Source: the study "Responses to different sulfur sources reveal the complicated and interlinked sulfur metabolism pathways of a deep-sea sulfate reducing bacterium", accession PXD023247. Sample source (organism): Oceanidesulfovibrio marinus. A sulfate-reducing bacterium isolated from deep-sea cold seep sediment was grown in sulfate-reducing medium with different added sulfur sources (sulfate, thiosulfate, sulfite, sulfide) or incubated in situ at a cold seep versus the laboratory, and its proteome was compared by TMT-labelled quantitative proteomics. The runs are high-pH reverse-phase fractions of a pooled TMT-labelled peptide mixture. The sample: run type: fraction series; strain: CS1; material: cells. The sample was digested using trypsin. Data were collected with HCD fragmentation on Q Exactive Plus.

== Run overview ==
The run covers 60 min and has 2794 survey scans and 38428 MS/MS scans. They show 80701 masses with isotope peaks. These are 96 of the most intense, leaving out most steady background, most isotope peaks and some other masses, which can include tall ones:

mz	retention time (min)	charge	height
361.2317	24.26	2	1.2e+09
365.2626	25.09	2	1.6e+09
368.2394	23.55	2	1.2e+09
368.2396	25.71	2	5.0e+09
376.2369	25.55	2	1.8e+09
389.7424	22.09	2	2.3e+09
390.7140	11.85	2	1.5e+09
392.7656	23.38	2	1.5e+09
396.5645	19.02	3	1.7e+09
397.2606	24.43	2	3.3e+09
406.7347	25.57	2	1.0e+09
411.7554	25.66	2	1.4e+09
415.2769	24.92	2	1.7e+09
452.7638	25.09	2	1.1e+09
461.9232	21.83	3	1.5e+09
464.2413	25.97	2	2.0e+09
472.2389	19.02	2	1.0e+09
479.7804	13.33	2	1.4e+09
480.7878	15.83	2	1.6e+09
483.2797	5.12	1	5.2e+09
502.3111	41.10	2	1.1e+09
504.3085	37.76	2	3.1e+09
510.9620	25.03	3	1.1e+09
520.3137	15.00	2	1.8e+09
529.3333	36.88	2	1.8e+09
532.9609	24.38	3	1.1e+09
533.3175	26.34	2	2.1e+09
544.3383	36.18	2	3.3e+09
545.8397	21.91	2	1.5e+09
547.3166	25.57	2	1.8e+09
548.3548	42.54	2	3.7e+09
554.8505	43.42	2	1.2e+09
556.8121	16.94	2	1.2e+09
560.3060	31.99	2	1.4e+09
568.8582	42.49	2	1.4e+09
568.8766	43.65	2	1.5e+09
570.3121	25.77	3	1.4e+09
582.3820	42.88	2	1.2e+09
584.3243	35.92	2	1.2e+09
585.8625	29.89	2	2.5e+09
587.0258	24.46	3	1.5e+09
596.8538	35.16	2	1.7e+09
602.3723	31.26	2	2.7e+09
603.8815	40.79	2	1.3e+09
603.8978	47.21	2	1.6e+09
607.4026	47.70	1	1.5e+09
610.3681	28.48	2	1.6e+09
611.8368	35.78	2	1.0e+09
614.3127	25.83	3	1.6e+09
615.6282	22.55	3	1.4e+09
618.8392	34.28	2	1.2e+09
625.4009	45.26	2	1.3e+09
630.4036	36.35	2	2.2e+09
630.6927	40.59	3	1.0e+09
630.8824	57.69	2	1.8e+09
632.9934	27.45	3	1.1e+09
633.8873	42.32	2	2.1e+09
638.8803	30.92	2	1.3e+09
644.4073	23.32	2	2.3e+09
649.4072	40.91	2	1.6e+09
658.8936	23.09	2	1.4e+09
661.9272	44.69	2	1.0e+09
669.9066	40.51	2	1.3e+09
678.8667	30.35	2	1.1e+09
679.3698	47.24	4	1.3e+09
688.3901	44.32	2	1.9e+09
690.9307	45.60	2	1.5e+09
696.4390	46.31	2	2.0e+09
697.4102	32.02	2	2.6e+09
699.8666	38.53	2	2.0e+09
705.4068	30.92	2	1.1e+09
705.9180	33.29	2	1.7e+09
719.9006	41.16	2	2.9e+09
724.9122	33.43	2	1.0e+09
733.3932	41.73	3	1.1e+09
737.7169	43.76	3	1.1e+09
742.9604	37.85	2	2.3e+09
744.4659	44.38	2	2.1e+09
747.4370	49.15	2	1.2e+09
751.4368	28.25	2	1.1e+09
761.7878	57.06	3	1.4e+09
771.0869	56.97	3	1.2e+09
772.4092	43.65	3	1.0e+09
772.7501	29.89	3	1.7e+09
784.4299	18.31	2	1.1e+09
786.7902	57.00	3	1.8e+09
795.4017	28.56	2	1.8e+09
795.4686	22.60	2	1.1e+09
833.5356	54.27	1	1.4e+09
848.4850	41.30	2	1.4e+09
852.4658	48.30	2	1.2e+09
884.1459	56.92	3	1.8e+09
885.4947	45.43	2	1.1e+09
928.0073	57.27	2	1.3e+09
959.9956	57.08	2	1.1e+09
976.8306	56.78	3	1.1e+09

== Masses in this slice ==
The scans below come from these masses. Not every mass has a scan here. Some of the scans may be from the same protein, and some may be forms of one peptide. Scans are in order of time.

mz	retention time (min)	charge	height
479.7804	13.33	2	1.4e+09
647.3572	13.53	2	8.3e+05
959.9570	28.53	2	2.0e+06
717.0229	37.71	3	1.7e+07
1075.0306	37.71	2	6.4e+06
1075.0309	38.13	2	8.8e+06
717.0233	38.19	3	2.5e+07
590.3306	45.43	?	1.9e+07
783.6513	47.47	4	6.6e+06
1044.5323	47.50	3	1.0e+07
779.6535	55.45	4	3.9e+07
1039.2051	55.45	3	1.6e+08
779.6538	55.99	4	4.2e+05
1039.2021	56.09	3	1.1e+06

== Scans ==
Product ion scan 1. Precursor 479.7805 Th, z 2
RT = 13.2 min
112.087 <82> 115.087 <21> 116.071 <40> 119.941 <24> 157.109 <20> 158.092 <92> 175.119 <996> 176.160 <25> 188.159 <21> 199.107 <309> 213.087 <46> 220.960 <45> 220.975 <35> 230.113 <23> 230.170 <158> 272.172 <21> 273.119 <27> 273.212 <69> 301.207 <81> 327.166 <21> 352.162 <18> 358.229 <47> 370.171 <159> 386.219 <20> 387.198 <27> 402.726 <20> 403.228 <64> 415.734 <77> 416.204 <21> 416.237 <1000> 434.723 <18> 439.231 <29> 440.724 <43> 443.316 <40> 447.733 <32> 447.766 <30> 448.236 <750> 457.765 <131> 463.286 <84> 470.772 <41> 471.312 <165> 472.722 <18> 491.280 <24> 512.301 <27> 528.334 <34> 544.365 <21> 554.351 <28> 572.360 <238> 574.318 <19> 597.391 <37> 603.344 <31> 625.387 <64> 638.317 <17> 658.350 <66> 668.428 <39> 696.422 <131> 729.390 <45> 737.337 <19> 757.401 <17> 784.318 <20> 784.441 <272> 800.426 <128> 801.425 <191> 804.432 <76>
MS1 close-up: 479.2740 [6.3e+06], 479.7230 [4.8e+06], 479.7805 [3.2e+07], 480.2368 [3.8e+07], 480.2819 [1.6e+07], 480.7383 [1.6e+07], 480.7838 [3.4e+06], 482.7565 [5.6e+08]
Labelled peaks: 112.087 Imm-R-NH3, 157.109 y1-H2O, 158.092 y1-NH3, 175.119 y1, 230.170 cleaved tag, 273.119 y2-NH3, 273.212 a1, 301.207 b1, 358.229 b2, 370.171 y3-NH3, 387.198 y3, 443.316 a3, 470.772 parent-H2O^2, 471.312 b3, 544.365 a4, 554.351 b4-H2O, 572.360 b4, 658.350 y6, 784.441 b6
Rank 1: (+229.16)-AGITPDR - unlikely

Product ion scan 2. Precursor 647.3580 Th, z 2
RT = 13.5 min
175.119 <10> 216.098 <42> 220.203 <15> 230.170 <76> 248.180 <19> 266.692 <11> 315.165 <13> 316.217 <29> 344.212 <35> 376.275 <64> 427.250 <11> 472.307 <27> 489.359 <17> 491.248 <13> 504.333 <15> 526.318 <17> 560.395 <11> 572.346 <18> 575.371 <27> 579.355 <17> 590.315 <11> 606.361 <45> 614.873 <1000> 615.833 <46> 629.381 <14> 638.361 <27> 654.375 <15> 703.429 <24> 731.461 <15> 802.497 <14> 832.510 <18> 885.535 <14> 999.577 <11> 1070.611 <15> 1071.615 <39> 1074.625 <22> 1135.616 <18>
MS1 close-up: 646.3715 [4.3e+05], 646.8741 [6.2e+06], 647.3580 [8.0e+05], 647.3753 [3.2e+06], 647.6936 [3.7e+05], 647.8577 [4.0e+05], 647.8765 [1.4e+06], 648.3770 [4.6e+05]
Labelled peaks: 216.098 b2, 230.170 cleaved tag, 315.165 b3, 376.275 y1, 489.359 y2, 560.395 y3, 731.461 y5, 832.510 y6
Rank 1: SQVM(+15.99)TGNAIK(+229.16) - probable

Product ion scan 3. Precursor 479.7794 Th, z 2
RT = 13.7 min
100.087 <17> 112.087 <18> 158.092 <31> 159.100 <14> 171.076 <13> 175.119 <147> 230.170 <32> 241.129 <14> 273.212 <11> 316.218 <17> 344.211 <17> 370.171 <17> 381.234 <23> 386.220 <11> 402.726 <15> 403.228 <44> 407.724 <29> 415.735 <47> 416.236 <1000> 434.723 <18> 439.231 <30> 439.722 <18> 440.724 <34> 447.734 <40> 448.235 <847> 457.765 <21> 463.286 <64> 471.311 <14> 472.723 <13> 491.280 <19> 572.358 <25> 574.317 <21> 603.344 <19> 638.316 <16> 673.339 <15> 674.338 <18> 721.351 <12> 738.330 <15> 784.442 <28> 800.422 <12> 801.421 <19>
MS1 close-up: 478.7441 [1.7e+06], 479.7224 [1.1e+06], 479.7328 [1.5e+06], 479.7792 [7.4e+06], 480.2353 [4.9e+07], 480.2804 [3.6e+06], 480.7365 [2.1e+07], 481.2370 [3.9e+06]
Labelled peaks: 112.087 Imm-R-NH3, 158.092 y1-NH3, 175.119 y1, 230.170 cleaved tag, 273.212 a1, 370.171 y3-NH3, 471.311 b3, 572.358 b4, 784.442 b6
Rank 1: (+229.16)-AGITPDR - possible

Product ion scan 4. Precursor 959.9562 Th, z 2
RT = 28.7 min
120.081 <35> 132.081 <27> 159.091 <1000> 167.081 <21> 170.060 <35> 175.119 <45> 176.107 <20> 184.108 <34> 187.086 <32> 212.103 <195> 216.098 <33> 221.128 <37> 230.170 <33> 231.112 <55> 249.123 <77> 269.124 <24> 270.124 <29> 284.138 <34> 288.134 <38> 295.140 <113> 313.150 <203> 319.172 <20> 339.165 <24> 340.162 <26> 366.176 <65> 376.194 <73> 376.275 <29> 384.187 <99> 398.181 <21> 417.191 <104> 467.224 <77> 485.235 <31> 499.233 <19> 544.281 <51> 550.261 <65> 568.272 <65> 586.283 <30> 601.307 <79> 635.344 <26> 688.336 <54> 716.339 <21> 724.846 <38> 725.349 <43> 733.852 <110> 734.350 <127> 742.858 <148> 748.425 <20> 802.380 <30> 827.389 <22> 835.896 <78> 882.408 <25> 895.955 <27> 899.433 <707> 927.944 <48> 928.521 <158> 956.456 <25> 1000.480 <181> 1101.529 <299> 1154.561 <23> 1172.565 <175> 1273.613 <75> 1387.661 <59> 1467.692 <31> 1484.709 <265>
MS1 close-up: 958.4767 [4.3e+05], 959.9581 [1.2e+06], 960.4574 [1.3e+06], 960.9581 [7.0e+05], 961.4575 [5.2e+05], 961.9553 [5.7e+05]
Labelled peaks: 120.081 Imm-F, 159.091 Imm-W, 175.119 y1, 184.108 internal-PN-CO, 212.103 internal-PN, 216.098 internal-NT, 221.128 a2, 231.112 b2-H2O, 249.123 b2, 270.124 internal-TW-H2O, 284.138 internal-WP, 288.134 internal-TW, 295.140 internal-PNT-H2O, 313.150 internal-PNT, 319.172 y3, 376.194 y4, 384.187 internal-PNTA, 398.181 internal-WPN, 417.191 b3-H2O, 485.235 internal-PNTAT, 499.233 internal-TWPN, 544.281 y6, 586.283 internal-PNTATT, 601.307 y7, 688.336 y8, 733.852 y16-H2O^2, 734.350 y16-NH3^2, 742.858 y16^2, 802.380 y9, 827.389 y17-NH3^2, 835.896 y17^2, 882.408 y10-NH3, 899.433 y10, 1000.480 y11, 1101.529 y12, 1154.561 y13-H2O, 1172.565 y13, 1273.613 y14, 1387.661 y15, 1467.692 y16-NH3, 1484.709 y16
Rank 1: FTWPNTATTPNSGPAGGSR - confident

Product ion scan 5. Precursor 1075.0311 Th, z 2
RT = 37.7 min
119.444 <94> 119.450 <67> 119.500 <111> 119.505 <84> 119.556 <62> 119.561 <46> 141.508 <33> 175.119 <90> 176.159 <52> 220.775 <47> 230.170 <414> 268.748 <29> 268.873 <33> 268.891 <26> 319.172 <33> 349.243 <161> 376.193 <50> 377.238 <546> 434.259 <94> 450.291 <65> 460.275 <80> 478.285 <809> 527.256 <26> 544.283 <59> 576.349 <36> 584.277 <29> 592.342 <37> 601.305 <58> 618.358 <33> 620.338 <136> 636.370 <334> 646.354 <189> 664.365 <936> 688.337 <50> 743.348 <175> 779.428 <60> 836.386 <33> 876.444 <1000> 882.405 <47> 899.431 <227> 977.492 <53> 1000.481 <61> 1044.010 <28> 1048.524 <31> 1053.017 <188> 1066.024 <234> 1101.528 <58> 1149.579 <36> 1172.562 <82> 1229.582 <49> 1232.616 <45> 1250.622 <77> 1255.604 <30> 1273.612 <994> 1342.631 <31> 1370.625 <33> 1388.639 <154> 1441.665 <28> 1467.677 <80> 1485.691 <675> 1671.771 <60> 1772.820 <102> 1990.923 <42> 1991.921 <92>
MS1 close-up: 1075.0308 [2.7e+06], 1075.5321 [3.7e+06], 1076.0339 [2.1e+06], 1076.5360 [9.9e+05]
Against scan 4, the neutral mass is about 230.15 Da heavier. Recurring here: that scan's y6, y7, y8, y10, y11, y12, y13 and y14.
Labelled peaks: 175.119 y1, 230.170 cleaved tag, 319.172 y3, 349.243 a1, 376.193 y4, 377.238 b1, 450.291 a2, 460.275 b2-H2O, 478.285 b2, 527.256 y6-NH3, 544.283 y6, 584.277 y7-NH3, 601.305 y7, 636.370 a3, 646.354 b3-H2O, 664.365 b3, 688.337 y8, 743.348 y16^2, 836.386 y17^2, 876.444 b5, 882.405 y10-NH3, 899.431 y10, 977.492 b6, 1000.481 y11, 1048.524 b7, 1066.024 parent-H2O^2, 1101.528 y12, 1149.579 b8, 1172.562 y13, 1232.616 b9-H2O, 1250.622 b9, 1255.604 y14-H2O, 1273.612 y14, 1370.625 y15-H2O, 1388.639 y15, 1467.677 y16-H2O, 1485.691 y16, 1671.771 y17, 1772.820 y18
Rank 1: (+229.16)-FTWPN(+0.98)TATTPNSGPAGGSR - confident

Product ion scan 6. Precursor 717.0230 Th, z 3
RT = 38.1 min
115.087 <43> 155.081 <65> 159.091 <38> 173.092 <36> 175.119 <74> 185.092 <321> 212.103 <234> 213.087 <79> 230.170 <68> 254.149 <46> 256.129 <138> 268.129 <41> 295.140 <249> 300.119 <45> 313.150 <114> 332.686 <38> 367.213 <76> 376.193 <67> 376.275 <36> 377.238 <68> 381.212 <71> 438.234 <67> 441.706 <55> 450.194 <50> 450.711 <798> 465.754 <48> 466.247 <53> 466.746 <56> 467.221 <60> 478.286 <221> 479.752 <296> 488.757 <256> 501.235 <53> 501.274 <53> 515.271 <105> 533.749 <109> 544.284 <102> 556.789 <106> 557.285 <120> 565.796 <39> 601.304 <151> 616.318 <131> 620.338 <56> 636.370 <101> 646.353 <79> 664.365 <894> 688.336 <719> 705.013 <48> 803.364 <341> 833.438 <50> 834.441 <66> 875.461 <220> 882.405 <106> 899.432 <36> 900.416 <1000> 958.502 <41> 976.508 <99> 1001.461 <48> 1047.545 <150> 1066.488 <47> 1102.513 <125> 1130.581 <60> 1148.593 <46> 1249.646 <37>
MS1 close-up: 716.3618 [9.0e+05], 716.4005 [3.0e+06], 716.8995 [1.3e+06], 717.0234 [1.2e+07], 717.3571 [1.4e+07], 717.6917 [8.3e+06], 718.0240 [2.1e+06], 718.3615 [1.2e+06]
The same neutral mass as scan 5, at another charge and at about the same time. A modification may sit on another residue here, which would move the fragments between the two sites. Shared peaks include that scan's b1, b2, b3, y1, y4, y6, y7 and y8.
Labelled peaks: 155.081 internal-GP, 159.091 Imm-W, 173.092 internal-TA, 175.119 y1, 185.092 internal-PN(+0.98)-CO, 212.103 internal-PN, 213.087 internal-PN(+0.98), 230.170 cleaved tag, 295.140 internal-PNT-H2O, 300.119 internal-PN(+0.98)S, 313.150 internal-PNT, 376.193 y4, 377.238 b1, 441.706 y10-H2O^2, 450.711 y10^2, 478.286 b2, 501.235 y11^2, 544.284 y6, 601.304 y7, 636.370 a3, 646.353 b3-H2O, 664.365 b3, 688.336 y8, 803.364 y9, 875.461 b5, 882.405 y10-H2O, 900.416 y10, 958.502 b6-H2O, 976.508 b6, 1001.461 y11, 1047.545 b7, 1102.513 y12, 1130.581 b8-H2O, 1148.593 b8, 1249.646 b9
Rank 1: (+229.16)-FTWPNTATTPN(+0.98)SGPAGGSR - confident

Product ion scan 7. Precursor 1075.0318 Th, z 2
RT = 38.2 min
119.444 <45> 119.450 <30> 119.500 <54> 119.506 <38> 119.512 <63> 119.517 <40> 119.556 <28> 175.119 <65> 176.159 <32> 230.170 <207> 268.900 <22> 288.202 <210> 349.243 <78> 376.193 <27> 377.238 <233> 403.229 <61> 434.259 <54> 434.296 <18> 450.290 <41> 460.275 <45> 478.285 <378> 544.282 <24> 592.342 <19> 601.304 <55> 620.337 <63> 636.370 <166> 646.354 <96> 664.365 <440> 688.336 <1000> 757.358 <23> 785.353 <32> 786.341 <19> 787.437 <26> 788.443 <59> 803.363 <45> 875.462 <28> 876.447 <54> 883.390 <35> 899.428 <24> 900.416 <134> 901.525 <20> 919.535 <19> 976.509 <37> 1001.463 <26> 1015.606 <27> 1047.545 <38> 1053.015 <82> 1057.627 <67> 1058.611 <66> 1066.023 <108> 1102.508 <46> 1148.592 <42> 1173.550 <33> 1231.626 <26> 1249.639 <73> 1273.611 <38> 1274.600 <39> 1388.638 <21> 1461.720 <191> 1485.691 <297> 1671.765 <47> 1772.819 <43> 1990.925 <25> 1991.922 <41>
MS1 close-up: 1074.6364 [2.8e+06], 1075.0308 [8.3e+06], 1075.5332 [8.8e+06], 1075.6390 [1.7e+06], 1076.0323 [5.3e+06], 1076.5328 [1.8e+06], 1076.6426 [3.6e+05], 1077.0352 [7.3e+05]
The same precursor as scan 5. A modification may sit on another residue here, which would move the fragments between the two sites. Shared peaks include scan 5's y4, y6, y7, y8, y15, y16, y17 and y18.
Labelled peaks: 175.119 y1, 230.170 cleaved tag, 349.243 a1, 376.193 y4, 377.238 b1, 450.290 a2, 460.275 b2-H2O, 478.285 b2, 544.282 y6, 601.304 y7, 636.370 a3, 646.354 b3-H2O, 664.365 b3, 688.336 y8, 785.353 y9-H2O, 786.341 y9-NH3, 803.363 y9, 875.462 b5, 883.390 y10-NH3, 900.416 y10, 976.509 b6, 1001.463 y11, 1047.545 b7, 1066.023 parent-H2O^2, 1102.508 y12, 1148.592 b8, 1173.550 y13, 1231.626 b9-H2O, 1249.639 b9, 1274.600 y14, 1388.638 y15, 1461.720 b11, 1485.691 y16, 1671.765 y17, 1772.819 y18
Rank 1: (+229.16)-FTWPNTATTPN(+0.98)SGPAGGSR - confident

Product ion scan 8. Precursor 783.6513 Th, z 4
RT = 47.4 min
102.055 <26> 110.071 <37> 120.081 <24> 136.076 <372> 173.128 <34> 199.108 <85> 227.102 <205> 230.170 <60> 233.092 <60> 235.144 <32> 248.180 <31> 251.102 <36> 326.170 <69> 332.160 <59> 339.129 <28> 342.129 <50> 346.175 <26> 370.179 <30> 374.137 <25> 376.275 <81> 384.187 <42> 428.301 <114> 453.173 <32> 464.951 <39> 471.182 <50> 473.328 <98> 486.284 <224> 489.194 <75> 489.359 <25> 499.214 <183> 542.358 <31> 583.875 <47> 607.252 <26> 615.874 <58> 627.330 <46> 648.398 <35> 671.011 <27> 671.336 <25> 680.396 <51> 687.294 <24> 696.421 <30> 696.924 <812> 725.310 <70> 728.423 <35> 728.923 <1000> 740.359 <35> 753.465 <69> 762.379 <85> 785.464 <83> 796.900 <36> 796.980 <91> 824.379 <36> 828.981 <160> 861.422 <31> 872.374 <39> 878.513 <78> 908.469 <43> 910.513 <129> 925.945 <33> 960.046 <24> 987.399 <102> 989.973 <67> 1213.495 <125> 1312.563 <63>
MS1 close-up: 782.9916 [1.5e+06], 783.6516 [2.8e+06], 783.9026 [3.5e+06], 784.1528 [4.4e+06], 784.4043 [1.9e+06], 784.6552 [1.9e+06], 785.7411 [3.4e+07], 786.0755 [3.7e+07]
Labelled peaks: 102.055 a1, 136.076 Imm-Y, 199.108 internal-PT, 227.102 internal-PE, 230.170 cleaved tag, 233.092 internal-YS-H2O, 251.102 internal-YS, 326.170 internal-PEV, 342.129 internal-DPE, 374.137 internal-PEM(+15.99), 376.275 y1, 384.187 internal-PTGQ, 428.301 y5^2, 471.182 b5-H2O, 473.328 y2, 486.284 y10^3, 489.194 b5, 499.214 internal-PTGQD, 542.358 y7^2, 583.875 y8-CH4SO^2, 615.874 y8^2, 648.398 y9-CH4SO^2, 680.396 y9^2, 687.294 b7, 696.924 y10-CH4SO^2, 728.923 y10^2, 753.465 y11-CH4SO^2, 785.464 y11^2, 796.980 y12-CH4SO^2, 828.981 y12^2, 872.374 b9, 878.513 y13-CH4SO^2, 910.513 y13^2, 960.046 y14^2, 987.399 b10, 1213.495 b12, 1312.563 b13
Rank 1: EGSTNPTGQDPEVYSLPEM(+15.99)IDILRPK(+229.16) - confident

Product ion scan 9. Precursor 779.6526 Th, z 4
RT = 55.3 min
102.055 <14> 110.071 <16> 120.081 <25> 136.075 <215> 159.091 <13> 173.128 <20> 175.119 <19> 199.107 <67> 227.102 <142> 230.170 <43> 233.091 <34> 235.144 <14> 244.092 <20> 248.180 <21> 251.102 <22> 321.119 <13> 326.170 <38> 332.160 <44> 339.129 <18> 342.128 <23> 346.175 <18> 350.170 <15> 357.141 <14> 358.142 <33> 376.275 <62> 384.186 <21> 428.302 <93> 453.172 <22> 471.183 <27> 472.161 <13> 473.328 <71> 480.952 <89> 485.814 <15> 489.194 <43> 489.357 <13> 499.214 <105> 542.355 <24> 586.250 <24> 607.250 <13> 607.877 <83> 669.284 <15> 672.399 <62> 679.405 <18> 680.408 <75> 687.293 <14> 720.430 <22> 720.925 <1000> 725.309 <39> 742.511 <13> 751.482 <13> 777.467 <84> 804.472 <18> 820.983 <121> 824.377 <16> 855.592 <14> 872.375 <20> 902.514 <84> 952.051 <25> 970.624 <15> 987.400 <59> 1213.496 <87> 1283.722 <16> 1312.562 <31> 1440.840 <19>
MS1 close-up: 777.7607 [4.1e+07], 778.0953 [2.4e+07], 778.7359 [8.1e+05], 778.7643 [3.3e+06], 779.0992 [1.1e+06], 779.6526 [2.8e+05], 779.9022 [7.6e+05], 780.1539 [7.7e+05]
Against scan 8, the neutral mass is about 15.99 Da lighter. Recurring here: that scan's b9, b10, b12, b13, y1, y2, y5^2 and y7^2. Moved by the same mass, divided by the ion's charge: that scan's y8^2 to 607.877, y9^2 to 672.399, y10^2 to 720.925, y10^3 to 480.952, y11^2 to 777.467.
Labelled peaks: 102.055 a1, 136.075 Imm-Y, 199.107 internal-PT, 227.102 internal-PE, 230.170 cleaved tag, 233.091 internal-YS-H2O, 244.092 internal-QD, 251.102 internal-YS, 326.170 internal-PEV, 332.160 internal-VYS-H2O, 342.128 internal-DPE, 350.170 internal-VYS, 357.141 b4-H2O, 358.142 internal-PEM, 376.275 y1, 384.186 internal-PTGQ, 428.302 y5^2, 471.183 b5-H2O, 473.328 y2, 480.952 y10^3, 485.814 y6^2, 489.194 b5, 499.214 internal-PTGQD, 542.355 y7^2, 586.250 b6, 607.877 y8^2, 669.284 b7-H2O, 672.399 y9^2, 687.293 b7, 720.925 y10^2, 742.511 y4, 777.467 y11^2, 820.983 y12^2, 855.592 y5, 872.375 b9, 902.514 y13^2, 952.051 y14^2, 970.624 y6, 987.400 b10, 1213.496 b12, 1312.562 b13, 1440.840 y10
Rank 1: EGSTNPTGQDPEVYSLPEMIDILRPK(+229.16) - confident

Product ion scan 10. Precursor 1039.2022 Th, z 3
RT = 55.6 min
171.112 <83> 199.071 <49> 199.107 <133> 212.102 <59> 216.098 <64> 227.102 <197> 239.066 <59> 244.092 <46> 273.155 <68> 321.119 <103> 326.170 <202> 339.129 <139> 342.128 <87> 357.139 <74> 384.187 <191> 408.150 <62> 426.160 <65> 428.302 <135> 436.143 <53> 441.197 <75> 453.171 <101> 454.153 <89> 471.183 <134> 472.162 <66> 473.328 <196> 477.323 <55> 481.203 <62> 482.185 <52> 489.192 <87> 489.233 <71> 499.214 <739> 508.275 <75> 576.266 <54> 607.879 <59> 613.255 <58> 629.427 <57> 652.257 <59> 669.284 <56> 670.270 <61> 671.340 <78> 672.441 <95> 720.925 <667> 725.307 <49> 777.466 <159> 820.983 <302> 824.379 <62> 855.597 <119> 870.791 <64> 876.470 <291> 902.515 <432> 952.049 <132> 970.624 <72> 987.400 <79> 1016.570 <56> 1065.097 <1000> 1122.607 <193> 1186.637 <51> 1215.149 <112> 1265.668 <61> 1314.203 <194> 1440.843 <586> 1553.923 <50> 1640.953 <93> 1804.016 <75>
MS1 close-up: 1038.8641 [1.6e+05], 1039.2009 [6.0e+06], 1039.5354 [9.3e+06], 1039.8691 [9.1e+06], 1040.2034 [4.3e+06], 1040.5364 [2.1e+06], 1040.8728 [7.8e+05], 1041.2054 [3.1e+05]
Same neutral mass as scan 9, in a different charge state and at about the same time. The peaks in common include that scan's y6, y8^2, y10, y10^2, y11^2, y12^2, y13^2 and y14^2.
Labelled peaks: 171.112 internal-PT-CO, 199.107 internal-PT, 212.102 internal-NP, 216.098 internal-TN, 227.102 internal-PE, 244.092 internal-QD, 326.170 internal-PEV, 342.128 internal-DPE, 357.139 b4-H2O, 384.187 internal-PTGQ, 428.302 y5^2, 441.197 internal-DPEV, 471.183 b5-H2O, 472.162 b5-NH3, 473.328 y2, 489.192 b5, 489.233 internal-PEVY, 499.214 internal-PTGQD, 576.266 internal-PEVYS, 607.879 y8^2, 629.427 y3, 669.284 b7-H2O, 670.270 b7-NH3, 720.925 y10^2, 777.466 y11^2, 820.983 y12^2, 855.597 y5, 902.515 y13^2, 952.049 y14^2, 970.624 y6, 987.400 b10, 1016.570 y15^2, 1065.097 y16^2, 1122.607 y17^2, 1186.637 y18^2, 1215.149 y19^2, 1265.668 y20^2, 1314.203 y21^2, 1440.843 y10, 1553.923 y11, 1640.953 y12, 1804.016 y13
Rank 1: EGSTNPTGQDPEVYSLPEMIDILRPK(+229.16) - confident

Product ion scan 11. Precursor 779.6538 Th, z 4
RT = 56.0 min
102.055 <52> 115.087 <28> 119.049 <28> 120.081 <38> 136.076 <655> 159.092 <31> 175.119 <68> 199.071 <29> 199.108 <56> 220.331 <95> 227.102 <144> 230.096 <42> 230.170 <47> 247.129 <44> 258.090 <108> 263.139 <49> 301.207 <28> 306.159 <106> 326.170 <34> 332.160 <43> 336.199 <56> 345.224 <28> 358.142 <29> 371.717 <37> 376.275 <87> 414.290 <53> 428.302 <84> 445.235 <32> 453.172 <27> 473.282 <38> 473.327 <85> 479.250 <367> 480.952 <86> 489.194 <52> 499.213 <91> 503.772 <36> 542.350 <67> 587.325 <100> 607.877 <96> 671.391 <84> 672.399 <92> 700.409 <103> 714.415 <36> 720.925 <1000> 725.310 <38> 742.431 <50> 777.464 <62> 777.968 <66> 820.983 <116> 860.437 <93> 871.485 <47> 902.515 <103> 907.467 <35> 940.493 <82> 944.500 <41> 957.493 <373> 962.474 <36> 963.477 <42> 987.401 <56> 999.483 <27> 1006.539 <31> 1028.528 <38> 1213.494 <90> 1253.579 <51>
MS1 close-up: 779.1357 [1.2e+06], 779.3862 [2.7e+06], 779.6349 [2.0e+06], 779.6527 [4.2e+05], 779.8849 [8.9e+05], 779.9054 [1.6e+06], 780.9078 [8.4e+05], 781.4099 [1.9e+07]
The same neutral mass as scan 10, in a different charge state and at about the same time. The peaks in common include that scan's b10, y2, y5^2, y8^2, y10^2, y11^2, y12^2 and y13^2.
Labelled peaks: 102.055 a1, 136.076 Imm-Y, 199.108 internal-PT, 227.102 internal-PE, 230.170 cleaved tag, 263.139 internal-VY, 326.170 internal-PEV, 358.142 internal-PEM, 376.275 y1, 428.302 y5^2, 473.327 y2, 480.952 y10^3, 489.194 b5, 499.213 internal-PTGQD, 607.877 y8^2, 672.399 y9^2, 720.925 y10^2, 777.464 y11^2, 777.968 y11^2 isotope, 820.983 y12^2, 902.515 y13^2, 987.401 b10, 1213.494 b12
Rank 1: EGSTNPTGQDPEVYSLPEMIDILRPK(+229.16) - confident

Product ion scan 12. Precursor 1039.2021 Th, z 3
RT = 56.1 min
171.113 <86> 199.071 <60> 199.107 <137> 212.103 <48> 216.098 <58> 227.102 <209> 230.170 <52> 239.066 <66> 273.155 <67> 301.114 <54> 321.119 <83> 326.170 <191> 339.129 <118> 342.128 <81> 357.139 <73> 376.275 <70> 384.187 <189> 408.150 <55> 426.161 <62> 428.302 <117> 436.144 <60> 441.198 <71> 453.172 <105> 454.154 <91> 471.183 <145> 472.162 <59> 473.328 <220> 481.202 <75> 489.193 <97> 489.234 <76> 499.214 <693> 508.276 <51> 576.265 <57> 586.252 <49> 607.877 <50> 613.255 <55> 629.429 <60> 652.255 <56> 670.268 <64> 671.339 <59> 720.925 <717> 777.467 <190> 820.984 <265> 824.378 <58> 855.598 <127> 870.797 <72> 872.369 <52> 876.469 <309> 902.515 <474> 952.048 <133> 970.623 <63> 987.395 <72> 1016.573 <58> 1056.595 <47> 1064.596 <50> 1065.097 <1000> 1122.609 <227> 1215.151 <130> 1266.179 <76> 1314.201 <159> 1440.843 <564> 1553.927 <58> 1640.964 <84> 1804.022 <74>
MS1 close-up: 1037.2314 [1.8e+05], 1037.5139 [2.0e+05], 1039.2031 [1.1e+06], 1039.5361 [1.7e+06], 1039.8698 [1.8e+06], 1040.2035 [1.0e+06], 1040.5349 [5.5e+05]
The same precursor as scan 10. The peaks in common include that scan's y13, y13^2, y14^2, y15^2, y16^2, y17^2, y19^2 and y21^2.
Labelled peaks: 171.113 internal-PT-CO, 199.107 internal-PT, 212.103 internal-NP, 216.098 internal-TN, 227.102 internal-PE, 230.170 cleaved tag, 301.114 internal-GQD, 326.170 internal-PEV, 342.128 internal-DPE, 357.139 b4-H2O, 376.275 y1, 384.187 internal-PTGQ, 428.302 y5^2, 441.198 internal-DPEV, 471.183 b5-H2O, 472.162 b5-NH3, 473.328 y2, 489.193 b5, 489.234 internal-PEVY, 499.214 internal-PTGQD, 576.265 internal-PEVYS, 586.252 b6, 607.877 y8^2, 629.429 y3, 670.268 b7-NH3, 720.925 y10^2, 777.467 y11^2, 820.984 y12^2, 855.598 y5, 872.369 b9, 902.515 y13^2, 952.048 y14^2, 970.623 y6, 987.395 b10, 1016.573 y15^2, 1065.097 y16^2, 1122.609 y17^2, 1215.151 y19^2, 1314.201 y21^2, 1440.843 y10, 1553.927 y11, 1640.964 y12, 1804.022 y13
Rank 1: EGSTNPTGQDPEVYSLPEMIDILRPK(+229.16) - confident

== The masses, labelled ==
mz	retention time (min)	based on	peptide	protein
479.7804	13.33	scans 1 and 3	(+229.16)-AGITPDR (uncertain)	2Fe-2S iron-sulfur cluster binding domain-containing protein (A0ABX6NH41), if the peptide is right
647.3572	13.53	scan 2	SQVM(+15.99)TGNAIK(+229.16)	2Fe-2S iron-sulfur cluster binding domain-containing protein (A0ABX6NH41)
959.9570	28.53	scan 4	FTWPNTATTPNSGPAGGSR	2Fe-2S iron-sulfur cluster binding domain-containing protein (A0ABX6NH41)
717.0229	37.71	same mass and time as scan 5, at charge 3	(+229.16)-FTWPN(+0.98)TATTPNSGPAGGSR	2Fe-2S iron-sulfur cluster binding domain-containing protein (A0ABX6NH41)
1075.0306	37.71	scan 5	(+229.16)-FTWPN(+0.98)TATTPNSGPAGGSR	2Fe-2S iron-sulfur cluster binding domain-containing protein (A0ABX6NH41)
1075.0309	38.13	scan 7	(+229.16)-FTWPNTATTPN(+0.98)SGPAGGSR	2Fe-2S iron-sulfur cluster binding domain-containing protein (A0ABX6NH41)
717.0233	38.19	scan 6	(+229.16)-FTWPNTATTPN(+0.98)SGPAGGSR	2Fe-2S iron-sulfur cluster binding domain-containing protein (A0ABX6NH41)
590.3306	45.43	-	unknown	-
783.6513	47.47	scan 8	EGSTNPTGQDPEVYSLPEM(+15.99)IDILRPK(+229.16)	2Fe-2S iron-sulfur cluster binding domain-containing protein (A0ABX6NH41)
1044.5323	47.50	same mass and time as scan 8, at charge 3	EGSTNPTGQDPEVYSLPEM(+15.99)IDILRPK(+229.16)	2Fe-2S iron-sulfur cluster binding domain-containing protein (A0ABX6NH41)
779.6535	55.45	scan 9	EGSTNPTGQDPEVYSLPEMIDILRPK(+229.16)	2Fe-2S iron-sulfur cluster binding domain-containing protein (A0ABX6NH41)
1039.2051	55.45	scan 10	EGSTNPTGQDPEVYSLPEMIDILRPK(+229.16)	2Fe-2S iron-sulfur cluster binding domain-containing protein (A0ABX6NH41)
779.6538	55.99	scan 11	EGSTNPTGQDPEVYSLPEMIDILRPK(+229.16)	2Fe-2S iron-sulfur cluster binding domain-containing protein (A0ABX6NH41)
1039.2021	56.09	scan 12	EGSTNPTGQDPEVYSLPEMIDILRPK(+229.16)	2Fe-2S iron-sulfur cluster binding domain-containing protein (A0ABX6NH41)

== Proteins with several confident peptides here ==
- Scans 2, 4, 5, 6, 7, 8, 9, 10, 11 and 12: 3 peptides of 2Fe-2S iron-sulfur cluster binding domain-containing protein (E8L03_11880, A0ABX6NH41). These scans cover residues 570-595 and 681-709 of its 907 residues. Scans 1 and 3 may belong here too.